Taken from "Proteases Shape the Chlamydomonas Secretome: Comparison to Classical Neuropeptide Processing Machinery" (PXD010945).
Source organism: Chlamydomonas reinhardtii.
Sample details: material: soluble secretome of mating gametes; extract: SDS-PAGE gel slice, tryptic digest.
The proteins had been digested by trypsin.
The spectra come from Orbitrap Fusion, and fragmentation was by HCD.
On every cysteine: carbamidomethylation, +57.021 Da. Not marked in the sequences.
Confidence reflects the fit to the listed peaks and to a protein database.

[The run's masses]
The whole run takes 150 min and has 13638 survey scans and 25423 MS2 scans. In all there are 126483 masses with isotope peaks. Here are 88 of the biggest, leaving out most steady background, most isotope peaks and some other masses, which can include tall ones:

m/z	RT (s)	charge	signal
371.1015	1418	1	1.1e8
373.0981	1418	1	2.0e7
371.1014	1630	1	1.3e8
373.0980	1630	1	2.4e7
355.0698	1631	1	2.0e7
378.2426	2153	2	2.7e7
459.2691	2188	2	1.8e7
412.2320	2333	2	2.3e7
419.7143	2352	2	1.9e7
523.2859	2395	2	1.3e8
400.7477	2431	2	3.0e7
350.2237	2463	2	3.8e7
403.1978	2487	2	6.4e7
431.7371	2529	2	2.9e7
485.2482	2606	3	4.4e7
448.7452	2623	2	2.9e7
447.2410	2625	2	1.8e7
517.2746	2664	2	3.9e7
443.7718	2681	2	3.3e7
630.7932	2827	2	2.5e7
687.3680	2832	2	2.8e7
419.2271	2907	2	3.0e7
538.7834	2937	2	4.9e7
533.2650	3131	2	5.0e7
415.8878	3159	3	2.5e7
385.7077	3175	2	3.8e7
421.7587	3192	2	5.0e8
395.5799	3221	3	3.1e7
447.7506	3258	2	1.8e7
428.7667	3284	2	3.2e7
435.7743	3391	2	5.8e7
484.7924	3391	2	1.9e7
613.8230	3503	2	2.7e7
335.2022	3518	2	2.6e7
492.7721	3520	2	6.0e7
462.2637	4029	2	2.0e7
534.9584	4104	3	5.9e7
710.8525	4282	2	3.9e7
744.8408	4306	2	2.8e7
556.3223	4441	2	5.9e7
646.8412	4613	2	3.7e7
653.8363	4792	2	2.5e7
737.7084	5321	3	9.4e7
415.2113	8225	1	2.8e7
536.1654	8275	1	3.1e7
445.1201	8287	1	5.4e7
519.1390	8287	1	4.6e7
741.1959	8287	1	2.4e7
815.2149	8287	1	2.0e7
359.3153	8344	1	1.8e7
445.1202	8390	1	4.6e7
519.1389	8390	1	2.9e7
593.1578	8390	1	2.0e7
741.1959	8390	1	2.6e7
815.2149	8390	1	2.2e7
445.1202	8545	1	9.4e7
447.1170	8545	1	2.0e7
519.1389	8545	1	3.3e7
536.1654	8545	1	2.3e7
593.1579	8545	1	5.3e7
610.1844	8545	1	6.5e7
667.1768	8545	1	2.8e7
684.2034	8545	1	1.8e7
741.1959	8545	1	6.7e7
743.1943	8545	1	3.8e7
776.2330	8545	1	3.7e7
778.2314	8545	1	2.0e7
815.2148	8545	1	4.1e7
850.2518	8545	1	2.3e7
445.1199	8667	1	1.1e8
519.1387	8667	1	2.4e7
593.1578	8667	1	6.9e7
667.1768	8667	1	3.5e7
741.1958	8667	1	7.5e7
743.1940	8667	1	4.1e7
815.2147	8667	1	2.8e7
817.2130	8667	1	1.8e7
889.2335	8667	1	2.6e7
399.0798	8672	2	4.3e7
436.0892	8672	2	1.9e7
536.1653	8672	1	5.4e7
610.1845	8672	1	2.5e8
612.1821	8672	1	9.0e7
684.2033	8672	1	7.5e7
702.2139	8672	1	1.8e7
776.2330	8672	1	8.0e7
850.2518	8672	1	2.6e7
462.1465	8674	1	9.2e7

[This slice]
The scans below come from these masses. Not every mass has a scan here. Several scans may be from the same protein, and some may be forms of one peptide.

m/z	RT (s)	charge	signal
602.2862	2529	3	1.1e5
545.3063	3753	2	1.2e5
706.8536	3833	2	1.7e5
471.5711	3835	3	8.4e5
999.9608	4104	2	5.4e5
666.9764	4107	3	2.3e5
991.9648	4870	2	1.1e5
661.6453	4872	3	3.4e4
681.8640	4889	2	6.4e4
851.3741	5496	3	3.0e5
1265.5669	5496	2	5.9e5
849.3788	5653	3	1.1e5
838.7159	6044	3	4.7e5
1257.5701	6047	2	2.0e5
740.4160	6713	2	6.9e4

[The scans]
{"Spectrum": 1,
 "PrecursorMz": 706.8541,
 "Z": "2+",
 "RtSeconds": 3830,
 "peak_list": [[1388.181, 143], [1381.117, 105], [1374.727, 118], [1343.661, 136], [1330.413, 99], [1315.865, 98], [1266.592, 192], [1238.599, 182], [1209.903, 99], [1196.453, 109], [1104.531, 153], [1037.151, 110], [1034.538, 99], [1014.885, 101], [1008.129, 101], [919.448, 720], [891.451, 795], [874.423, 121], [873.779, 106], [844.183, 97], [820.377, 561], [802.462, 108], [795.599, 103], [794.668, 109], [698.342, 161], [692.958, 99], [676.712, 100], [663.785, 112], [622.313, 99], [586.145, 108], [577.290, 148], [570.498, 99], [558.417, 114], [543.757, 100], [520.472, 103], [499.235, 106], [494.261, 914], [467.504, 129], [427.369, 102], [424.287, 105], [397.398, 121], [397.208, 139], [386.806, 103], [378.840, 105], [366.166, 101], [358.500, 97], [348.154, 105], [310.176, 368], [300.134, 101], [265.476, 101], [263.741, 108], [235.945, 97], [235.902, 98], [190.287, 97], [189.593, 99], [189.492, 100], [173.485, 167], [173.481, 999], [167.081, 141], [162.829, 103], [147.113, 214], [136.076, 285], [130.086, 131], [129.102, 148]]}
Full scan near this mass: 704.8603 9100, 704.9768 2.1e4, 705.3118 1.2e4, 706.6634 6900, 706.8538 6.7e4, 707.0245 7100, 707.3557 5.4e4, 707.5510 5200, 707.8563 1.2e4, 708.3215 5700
Peak assignments: 147.113 -> y1 +K | 310.176 -> y2 +Y | 397.208 -> y3 +S | 494.261 -> y4 +P | 577.290 -> b4 | 820.377 -> b6 +EN | 919.448 -> b7 +V | 1266.592 -> b10 +PSY | 129.102 -> y1-H2O | 130.086 -> y1-NH3 | 543.757 -> b9-NH3++ | 891.451 -> a7 | 1238.599 -> a10 | 698.342 -> p-NH3++ | 348.154 -> internal-PSY | 136.076 -> imm(Y)
Sequence: RCFIENVPSYK
Estimated probability: 99%
Source protein: Ferredoxin--NADP reductase, chloroplastic (PETH, P53991)

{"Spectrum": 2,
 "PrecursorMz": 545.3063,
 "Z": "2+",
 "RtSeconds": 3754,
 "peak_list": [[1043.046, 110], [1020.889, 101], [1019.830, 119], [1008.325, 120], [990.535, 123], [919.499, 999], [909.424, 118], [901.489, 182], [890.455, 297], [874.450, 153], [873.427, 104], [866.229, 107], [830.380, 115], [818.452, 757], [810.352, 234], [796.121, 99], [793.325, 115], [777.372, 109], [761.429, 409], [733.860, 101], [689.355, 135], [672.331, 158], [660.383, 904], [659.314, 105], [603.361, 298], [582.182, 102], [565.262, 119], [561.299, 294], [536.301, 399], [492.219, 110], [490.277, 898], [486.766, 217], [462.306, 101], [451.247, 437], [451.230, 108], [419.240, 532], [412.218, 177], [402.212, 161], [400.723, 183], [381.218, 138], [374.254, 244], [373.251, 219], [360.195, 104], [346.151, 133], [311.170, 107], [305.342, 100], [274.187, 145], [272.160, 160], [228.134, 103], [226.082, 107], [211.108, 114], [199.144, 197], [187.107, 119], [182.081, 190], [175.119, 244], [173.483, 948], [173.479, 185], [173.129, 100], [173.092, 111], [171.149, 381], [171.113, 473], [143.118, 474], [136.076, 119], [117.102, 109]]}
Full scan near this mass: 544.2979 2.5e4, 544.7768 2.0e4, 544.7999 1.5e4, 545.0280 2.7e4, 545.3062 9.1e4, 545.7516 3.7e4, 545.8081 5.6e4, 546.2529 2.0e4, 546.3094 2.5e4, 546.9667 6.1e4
Peak assignments: 175.119 -> y1 +R | 419.240 -> y3 +PF | 490.277 -> y4 +A | 603.361 -> y5 +I | 660.383 -> y6 +G | 761.429 -> y7 +T | 381.218 -> y7++ | 818.452 -> y8 +G | 919.499 -> y9 +T | 990.535 -> y10 +A | 171.113 -> b2 +VA | 272.160 -> b3 +T | 402.212 -> y3-NH3 | 400.723 -> y8-H2O++ | 901.489 -> y9-H2O | 451.247 -> y9-H2O++ | 486.766 -> y10-H2O++ | 311.170 -> b4-H2O | 412.218 -> b5-H2O | 143.118 -> a2 | 536.301 -> p-H2O++ | 173.092 -> internal-AT
Sequence: VATGTGIAPFR
Estimated probability: 99%
Source protein: Ferredoxin--NADP reductase, chloroplastic (PETH, P53991)

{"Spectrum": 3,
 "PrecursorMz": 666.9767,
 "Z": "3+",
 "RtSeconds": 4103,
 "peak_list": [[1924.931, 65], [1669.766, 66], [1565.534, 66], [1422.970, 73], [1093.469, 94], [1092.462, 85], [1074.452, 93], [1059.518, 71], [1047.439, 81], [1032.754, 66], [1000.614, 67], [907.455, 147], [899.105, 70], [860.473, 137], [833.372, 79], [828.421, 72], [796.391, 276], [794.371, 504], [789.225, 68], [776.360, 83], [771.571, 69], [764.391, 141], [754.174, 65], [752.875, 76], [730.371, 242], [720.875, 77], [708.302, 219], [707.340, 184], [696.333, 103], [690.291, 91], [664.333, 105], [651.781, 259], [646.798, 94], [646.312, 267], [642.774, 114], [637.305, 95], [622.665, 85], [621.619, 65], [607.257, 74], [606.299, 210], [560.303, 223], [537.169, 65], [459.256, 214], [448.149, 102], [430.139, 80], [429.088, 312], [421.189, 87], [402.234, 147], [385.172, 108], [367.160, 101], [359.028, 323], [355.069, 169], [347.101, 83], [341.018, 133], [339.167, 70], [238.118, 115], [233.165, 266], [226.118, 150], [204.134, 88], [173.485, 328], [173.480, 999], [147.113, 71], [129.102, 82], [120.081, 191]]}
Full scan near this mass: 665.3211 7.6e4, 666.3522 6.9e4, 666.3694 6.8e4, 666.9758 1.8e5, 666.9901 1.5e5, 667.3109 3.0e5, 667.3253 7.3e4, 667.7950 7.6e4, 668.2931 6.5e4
Peak assignments: 147.113 -> y1 +K | 204.134 -> y2 +G | 402.234 -> y4 +PT | 459.256 -> y5 +G | 560.303 -> y6 +T | 707.340 -> y7 +M(+15.99) | 794.371 -> y8 +S | 907.455 -> y9 +I | 646.312 -> y13++ | 421.189 -> b3 +FLC | 607.257 -> b5 +DA | 708.302 -> b6 +T | 1092.462 -> b10 | 129.102 -> y1-H2O | 730.371 -> y8-CH4SO | 776.360 -> y8-H2O | 637.305 -> y13-H2O++ | 690.291 -> b6-H2O | 1074.452 -> b10-H2O | 233.165 -> a2 | 347.101 -> internal-CDA | 385.172 -> internal-DATP | 448.149 -> internal-CDAT | 120.081 -> imm(F) | 1093.469 -> b10 13C
Sequence: FLCDATPGTEISM(+15.99)TGPTGK
Estimated probability: 99%
Source protein: Ferredoxin--NADP reductase, chloroplastic (PETH, P53991)

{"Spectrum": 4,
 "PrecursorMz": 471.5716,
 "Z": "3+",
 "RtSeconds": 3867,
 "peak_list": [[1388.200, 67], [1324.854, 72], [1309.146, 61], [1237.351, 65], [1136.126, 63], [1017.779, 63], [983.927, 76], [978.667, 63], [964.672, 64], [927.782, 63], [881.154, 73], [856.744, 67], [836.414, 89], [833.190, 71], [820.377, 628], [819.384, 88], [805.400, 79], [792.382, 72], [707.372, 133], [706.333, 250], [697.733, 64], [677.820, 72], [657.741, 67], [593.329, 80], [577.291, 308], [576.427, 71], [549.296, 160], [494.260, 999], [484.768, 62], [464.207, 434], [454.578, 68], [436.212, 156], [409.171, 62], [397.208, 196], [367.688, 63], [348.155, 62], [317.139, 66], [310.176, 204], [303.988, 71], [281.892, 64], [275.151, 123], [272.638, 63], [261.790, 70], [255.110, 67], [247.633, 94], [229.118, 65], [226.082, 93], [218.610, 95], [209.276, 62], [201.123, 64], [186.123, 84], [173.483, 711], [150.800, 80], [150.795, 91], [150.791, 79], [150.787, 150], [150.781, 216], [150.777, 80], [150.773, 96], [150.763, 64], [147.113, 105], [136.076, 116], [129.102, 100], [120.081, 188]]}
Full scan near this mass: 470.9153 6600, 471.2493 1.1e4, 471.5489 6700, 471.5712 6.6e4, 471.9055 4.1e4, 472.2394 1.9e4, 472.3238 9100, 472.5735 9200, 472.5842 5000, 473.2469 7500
Same neutral mass as scan 1, at another charge. The peaks in common include that scan's b4, b6, y1, y2, y3 and y4.
Peak assignments: 147.113 -> y1 +K | 310.176 -> y2 +Y | 397.208 -> y3 +S | 494.260 -> y4 +P | 247.633 -> y4++ | 593.329 -> y5 +V | 707.372 -> y6 +N | 836.414 -> y7 +E | 317.139 -> b2 +RC | 464.207 -> b3 +F | 577.291 -> b4 +I | 706.333 -> b5 +E | 820.377 -> b6 +N | 129.102 -> y1-H2O | 819.384 -> y7-NH3 | 436.212 -> a3 | 549.296 -> a4 | 792.382 -> a6 | 348.155 -> internal-PSY | 120.081 -> imm(F) | 136.076 -> imm(Y)
Sequence: RCFIENVPSYK
Estimated probability: 99%
Source protein: Ferredoxin--NADP reductase, chloroplastic (PETH, P53991)

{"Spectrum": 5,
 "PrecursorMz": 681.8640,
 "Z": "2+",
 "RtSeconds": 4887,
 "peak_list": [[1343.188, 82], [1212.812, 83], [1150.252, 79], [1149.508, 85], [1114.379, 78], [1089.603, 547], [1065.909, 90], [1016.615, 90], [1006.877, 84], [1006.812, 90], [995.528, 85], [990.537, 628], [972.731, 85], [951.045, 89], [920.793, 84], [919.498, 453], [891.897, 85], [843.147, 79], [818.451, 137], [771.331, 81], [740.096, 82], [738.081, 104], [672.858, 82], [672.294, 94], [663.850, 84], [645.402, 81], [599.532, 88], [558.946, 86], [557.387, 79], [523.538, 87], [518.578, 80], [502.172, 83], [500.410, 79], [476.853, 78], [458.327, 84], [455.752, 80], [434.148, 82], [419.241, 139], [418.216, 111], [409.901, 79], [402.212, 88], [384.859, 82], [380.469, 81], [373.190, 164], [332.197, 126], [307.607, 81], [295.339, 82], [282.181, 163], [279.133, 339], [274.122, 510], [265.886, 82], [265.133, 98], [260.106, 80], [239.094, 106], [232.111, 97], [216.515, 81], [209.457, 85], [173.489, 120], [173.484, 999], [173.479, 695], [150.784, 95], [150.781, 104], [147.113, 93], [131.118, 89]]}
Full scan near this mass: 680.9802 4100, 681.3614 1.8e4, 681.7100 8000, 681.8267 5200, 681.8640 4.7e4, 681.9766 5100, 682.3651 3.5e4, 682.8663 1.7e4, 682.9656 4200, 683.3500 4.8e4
Relative to scan 2, the neutral mass is about 273.12 Da heavier. Recurring here: that scan's y3, y8, y9 and y10.
Peak assignments: 419.241 -> y3 +PFR | 818.451 -> y8 | 919.498 -> y9 +T | 990.537 -> y10 +A | 1089.603 -> y11 +V | 274.122 -> b2 +IC | 373.190 -> b3 +V | 402.212 -> y3-NH3 | 672.858 -> p-H2O++ | 282.181 -> internal-IAP
Sequence: ICVATGTGIAPFR
Estimated probability: 90%
Source protein: Ferredoxin--NADP reductase, chloroplastic (PETH, P53991)

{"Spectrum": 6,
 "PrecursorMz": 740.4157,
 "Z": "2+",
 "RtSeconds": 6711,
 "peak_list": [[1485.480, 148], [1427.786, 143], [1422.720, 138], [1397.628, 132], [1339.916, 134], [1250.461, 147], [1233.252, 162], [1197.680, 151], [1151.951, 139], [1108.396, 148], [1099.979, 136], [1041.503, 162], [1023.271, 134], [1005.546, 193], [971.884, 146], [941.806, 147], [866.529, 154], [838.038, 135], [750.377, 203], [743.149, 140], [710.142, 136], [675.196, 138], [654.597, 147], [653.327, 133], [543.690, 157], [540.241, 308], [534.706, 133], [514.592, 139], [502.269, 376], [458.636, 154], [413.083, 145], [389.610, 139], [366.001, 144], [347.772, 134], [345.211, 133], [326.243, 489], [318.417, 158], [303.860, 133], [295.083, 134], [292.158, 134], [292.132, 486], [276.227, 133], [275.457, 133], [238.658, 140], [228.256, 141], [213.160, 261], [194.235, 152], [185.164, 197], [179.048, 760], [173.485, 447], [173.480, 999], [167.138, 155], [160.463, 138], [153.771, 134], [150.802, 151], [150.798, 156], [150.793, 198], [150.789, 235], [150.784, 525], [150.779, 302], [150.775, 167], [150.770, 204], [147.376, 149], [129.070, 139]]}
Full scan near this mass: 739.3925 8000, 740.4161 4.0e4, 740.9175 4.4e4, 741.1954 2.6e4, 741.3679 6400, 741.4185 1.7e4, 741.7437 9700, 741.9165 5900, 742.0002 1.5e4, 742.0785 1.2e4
Peak assignments: 179.048 -> y1 +C | 292.132 -> y2 +I | 502.269 -> y4 +PL | 1041.503 -> y10 | 213.160 -> b2 +VL | 326.243 -> b3 +L | 185.164 -> a2 | 540.241 -> internal-PADANA
Sequence: VLLLPADANAPLIC
Estimated probability: 90%
Source protein: Ferredoxin--NADP reductase, chloroplastic (PETH, P53991)

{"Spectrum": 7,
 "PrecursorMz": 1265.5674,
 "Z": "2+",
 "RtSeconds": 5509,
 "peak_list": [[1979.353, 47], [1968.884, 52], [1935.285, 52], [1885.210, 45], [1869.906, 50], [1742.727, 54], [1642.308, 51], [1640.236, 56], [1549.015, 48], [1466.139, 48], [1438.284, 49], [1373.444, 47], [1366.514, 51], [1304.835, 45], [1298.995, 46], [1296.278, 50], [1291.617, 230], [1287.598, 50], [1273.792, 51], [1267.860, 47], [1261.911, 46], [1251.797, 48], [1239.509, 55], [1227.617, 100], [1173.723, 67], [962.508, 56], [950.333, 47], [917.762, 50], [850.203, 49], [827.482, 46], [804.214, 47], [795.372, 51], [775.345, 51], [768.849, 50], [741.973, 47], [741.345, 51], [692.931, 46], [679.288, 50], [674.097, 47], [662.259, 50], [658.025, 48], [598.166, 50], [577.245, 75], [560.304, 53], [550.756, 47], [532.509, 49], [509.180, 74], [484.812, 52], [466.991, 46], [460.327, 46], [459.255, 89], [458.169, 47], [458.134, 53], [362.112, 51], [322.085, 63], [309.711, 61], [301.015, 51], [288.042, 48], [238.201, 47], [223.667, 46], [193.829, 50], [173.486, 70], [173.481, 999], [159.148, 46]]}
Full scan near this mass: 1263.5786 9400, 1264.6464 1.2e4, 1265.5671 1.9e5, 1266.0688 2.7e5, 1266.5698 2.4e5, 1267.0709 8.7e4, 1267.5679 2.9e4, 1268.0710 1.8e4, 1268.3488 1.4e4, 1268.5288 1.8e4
Compared with scan 3, this peptide measures about 531.21 Da heavier. The peaks in common include that scan's y5 and y6. Shifted by that mass: scan 3's b6 to 1239.509 (b11 here).
Peak assignments: 459.255 -> y5 | 560.304 -> y6 +T | 1291.617 -> y13 | 679.288 -> b6 | 1239.509 -> b11 | 1227.617 -> y13-CH4SO | 662.259 -> b6-NH3 | 775.345 -> b7-NH3
Sequence: GLCSNFLCDATPGTEISM(+15.99)TGPTGK
Estimated probability: 60%
Alternatives: something unlisted (40%)
Source protein: Ferredoxin--NADP reductase, chloroplastic (PETH, P53991), if the peptide is right

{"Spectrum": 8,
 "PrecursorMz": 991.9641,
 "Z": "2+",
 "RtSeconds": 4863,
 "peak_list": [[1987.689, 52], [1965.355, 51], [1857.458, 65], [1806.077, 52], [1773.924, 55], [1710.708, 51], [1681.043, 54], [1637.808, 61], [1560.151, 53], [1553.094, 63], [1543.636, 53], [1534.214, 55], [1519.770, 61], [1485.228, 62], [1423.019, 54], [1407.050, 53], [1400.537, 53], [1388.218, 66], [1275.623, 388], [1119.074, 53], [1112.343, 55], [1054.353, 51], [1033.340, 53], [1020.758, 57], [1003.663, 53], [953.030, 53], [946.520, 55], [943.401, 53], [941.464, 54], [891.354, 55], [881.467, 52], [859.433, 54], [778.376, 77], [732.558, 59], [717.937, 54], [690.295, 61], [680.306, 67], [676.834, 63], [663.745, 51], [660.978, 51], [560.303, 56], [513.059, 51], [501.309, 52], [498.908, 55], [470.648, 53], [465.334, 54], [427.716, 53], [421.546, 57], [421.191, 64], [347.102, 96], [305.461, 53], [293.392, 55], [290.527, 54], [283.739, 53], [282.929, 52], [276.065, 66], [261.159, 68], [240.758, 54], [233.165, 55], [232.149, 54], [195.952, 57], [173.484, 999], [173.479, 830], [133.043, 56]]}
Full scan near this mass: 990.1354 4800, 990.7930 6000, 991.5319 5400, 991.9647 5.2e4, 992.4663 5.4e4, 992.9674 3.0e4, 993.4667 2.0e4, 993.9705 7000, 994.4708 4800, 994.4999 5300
Compared with scan 3, this peptide measures about 15.99 Da lighter. Recurring here: scan 3's b3 and y6. Moved by the same mass: that scan's y8 to 778.376.
Peak assignments: 560.303 -> y6 | 778.376 -> y8 +SM | 1275.623 -> y13 | 261.159 -> b2 +FL | 421.191 -> b3 +C | 690.295 -> b6-H2O | 233.165 -> a2 | 133.043 -> imm(C(cam))
Sequence: FLCDATPGTEISMTGPTGK
Estimated probability: 85%
Alternatives: something unlisted (15%)
Source protein: Ferredoxin--NADP reductase, chloroplastic (PETH, P53991)

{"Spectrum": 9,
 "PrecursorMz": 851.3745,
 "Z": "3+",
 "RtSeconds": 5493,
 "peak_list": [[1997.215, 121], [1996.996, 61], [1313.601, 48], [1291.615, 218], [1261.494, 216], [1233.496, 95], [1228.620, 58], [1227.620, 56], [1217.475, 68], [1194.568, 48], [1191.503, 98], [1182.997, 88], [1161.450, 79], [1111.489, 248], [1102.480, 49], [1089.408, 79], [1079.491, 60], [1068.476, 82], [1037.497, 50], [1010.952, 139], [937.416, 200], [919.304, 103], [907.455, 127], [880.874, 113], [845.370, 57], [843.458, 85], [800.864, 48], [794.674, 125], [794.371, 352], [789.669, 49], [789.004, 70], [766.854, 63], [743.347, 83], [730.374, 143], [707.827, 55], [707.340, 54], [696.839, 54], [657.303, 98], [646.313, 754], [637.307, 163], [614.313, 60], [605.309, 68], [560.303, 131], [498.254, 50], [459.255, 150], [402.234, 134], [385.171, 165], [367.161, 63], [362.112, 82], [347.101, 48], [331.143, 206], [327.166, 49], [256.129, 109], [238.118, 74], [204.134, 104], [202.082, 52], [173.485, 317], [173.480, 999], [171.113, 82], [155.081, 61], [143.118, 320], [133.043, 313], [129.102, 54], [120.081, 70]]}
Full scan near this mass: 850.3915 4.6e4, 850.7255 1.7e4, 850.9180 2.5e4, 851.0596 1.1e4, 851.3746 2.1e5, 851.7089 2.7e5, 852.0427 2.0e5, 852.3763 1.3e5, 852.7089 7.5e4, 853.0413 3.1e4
Relative to scan 3, this peptide measures about 553.19 Da heavier. The peaks in common include that scan's y2, y4, y5, y6, y7, y8, y9 and y13++. Moved by the same mass: scan 3's b6 to 1261.494 (b11 here).
Peak assignments: 204.134 -> y2 +GK | 402.234 -> y4 +PT | 459.255 -> y5 +G | 560.303 -> y6 +T | 707.340 -> y7 +M(+15.99) | 794.371 -> y8 +S | 907.455 -> y9 +I | 1194.568 -> y12 +GTE | 1291.615 -> y13 +P | 646.313 -> y13++ | 696.839 -> y14++ +T | 800.864 -> y16++ +D(+21.98)A | 880.874 -> y17++ +C | 937.416 -> y18++ +L | 1010.952 -> y19++ +F | 1111.489 -> y21++ +SN | 1191.503 -> y22++ +C | 794.674 -> y22+++ | 171.113 -> b2 +GL | 331.143 -> b3 +C | 1089.408 -> b9 | 1261.494 -> b11 +AT | 129.102 -> y1-H2O | 730.374 -> y8-CH4SO | 843.458 -> y9-CH4SO | 1227.620 -> y13-CH4SO | 614.313 -> y13-CH4SO++ | 637.307 -> y13-H2O++ | 1079.491 -> y21-CH4SO++ | 1102.480 -> y21-H2O++ | 1182.997 -> y22-NH3++ | 143.118 -> a2 | 1233.496 -> a11 | 845.370 -> p-H2O+++ | 155.081 -> internal-PG | 202.082 -> internal-SN | 238.118 -> internal-TPG-H2O | 256.129 -> internal-TPG | 327.166 -> internal-ATPG | 362.112 -> internal-CSN | 385.171 -> internal-PGTE | 498.254 -> internal-PGTEI | 120.081 -> imm(F) | 133.043 -> imm(C(cam)) | 1228.620 -> y13-CH4SO 13C
Sequence: GLCSNFLCDATPGTEISM(+15.99)TGPTGK plus a sodium ion in place of a proton (+21.982 Da), site not determined
Estimated probability: 90%
Source protein: Ferredoxin--NADP reductase, chloroplastic (PETH, P53991)

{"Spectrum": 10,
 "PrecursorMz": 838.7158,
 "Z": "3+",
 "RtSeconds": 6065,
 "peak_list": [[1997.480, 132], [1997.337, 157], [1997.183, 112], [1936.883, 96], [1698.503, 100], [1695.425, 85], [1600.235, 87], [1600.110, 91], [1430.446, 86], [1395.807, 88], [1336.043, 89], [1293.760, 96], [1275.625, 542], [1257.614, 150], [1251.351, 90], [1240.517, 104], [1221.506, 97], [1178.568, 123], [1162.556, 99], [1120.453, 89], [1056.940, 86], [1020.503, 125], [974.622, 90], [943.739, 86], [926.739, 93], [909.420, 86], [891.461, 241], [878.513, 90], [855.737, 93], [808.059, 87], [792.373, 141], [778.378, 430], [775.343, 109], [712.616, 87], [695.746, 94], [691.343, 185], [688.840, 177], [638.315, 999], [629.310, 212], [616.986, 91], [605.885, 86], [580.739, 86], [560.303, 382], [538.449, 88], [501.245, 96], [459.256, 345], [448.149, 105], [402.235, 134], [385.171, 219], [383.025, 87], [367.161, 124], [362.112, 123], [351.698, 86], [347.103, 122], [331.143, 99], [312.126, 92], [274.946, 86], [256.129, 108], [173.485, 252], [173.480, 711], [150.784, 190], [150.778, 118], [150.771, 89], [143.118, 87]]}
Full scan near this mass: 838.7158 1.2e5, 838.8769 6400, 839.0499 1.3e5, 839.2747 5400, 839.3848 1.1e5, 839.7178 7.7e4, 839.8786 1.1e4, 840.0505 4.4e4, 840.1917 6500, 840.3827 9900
Compared with scan 8, the neutral mass is about 531.21 Da heavier. The peaks in common include scan 8's y6, y8 and y13. Moved by the same mass: that scan's b2 to 792.373 (b7 here).
Peak assignments: 402.235 -> y4 | 459.256 -> y5 +G | 560.303 -> y6 +T | 691.343 -> y7 +M | 778.378 -> y8 +S | 891.461 -> y9 +I | 1020.503 -> y10 +E | 1178.568 -> y12 +GT | 1275.625 -> y13 +P | 638.315 -> y13++ | 688.840 -> y14++ +T | 331.143 -> b3 +GLC | 792.373 -> b7 | 1257.614 -> y13-H2O | 629.310 -> y13-H2O++ | 909.420 -> y18-H2O++ | 775.343 -> b7-NH3 | 1120.453 -> b10-H2O | 1221.506 -> b11-H2O | 143.118 -> a2 | 256.129 -> internal-TPG | 347.103 -> internal-CDA | 362.112 -> internal-CSN | 385.171 -> internal-DATP | 448.149 -> internal-CDAT
Sequence: GLCSNFLCDATPGTEISMTGPTGK
Estimated probability: 99%
Source protein: Ferredoxin--NADP reductase, chloroplastic (PETH, P53991)

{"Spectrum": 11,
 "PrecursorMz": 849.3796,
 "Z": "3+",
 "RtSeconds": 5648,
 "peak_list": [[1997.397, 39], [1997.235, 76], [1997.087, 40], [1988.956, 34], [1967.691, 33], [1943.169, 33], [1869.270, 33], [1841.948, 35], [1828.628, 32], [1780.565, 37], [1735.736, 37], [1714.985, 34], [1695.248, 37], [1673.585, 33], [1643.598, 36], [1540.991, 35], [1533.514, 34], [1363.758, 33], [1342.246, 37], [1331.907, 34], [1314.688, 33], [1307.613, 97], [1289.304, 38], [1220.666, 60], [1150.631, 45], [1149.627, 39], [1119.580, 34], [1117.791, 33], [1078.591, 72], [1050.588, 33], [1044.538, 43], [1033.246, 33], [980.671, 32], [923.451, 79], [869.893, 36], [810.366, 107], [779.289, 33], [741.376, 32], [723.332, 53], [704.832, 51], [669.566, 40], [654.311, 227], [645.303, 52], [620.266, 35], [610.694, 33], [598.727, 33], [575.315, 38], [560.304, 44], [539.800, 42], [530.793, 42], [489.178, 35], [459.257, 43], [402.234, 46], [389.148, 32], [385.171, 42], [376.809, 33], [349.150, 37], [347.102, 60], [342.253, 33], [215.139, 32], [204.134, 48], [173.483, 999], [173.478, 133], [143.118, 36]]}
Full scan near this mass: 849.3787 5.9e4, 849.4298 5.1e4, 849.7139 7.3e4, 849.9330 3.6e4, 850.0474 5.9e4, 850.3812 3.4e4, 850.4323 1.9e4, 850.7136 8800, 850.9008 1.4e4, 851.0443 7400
Peak assignments: 204.134 -> y2 +GK | 402.234 -> y4 +PT | 459.257 -> y5 +G | 560.304 -> y6 +T | 723.332 -> y7 +M(+31.99) | 810.366 -> y8 +S | 923.451 -> y9 +I | 1307.613 -> y13 | 654.311 -> y13++ | 704.832 -> y14++ +T | 645.303 -> y13-H2O++ | 143.118 -> a2 | 347.102 -> internal-CDA | 349.150 -> internal-SNF | 385.171 -> internal-DATP | 389.148 -> internal-LCD
Sequence: GLCSNFLCDATPGTEISM(+31.99)TGPTGK
Estimated probability: 40%
Alternatives: something unlisted (60%)
Source protein: Ferredoxin--NADP reductase, chloroplastic (PETH, P53991), if the peptide is right

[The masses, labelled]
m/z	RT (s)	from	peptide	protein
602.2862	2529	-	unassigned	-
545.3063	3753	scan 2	VATGTGIAPFR	PETH
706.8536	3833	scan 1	RCFIENVPSYK	PETH
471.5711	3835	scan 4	RCFIENVPSYK	PETH
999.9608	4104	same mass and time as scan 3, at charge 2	FLCDATPGTEISM(+15.99)TGPTGK	PETH
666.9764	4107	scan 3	FLCDATPGTEISM(+15.99)TGPTGK	PETH
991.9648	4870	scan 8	FLCDATPGTEISMTGPTGK	PETH
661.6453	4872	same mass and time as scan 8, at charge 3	FLCDATPGTEISMTGPTGK	PETH
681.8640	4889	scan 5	ICVATGTGIAPFR	PETH
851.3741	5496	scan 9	GLCSNFLCDATPGTEISM(+15.99)TGPTGK plus a sodium ion in place of a proton (+21.982 Da), site not determined	PETH
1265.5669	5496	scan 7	GLCSNFLCDATPGTEISM(+15.99)TGPTGK (uncertain)	PETH, if the peptide is right
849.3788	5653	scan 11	GLCSNFLCDATPGTEISM(+31.99)TGPTGK (only a guess)	PETH, if the peptide is right
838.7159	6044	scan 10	GLCSNFLCDATPGTEISMTGPTGK	PETH
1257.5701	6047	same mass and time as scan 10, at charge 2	GLCSNFLCDATPGTEISMTGPTGK	PETH
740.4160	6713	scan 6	VLLLPADANAPLIC	PETH

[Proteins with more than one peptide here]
- Scans 1, 2, 3, 4, 5, 6, 8, 9 and 10: 6 peptides of Ferredoxin--NADP reductase, chloroplastic (PETH, P53991). These scans cover residues 171-219 and 224-234 of its 354 residues. Scans 7 and 11 may belong here too.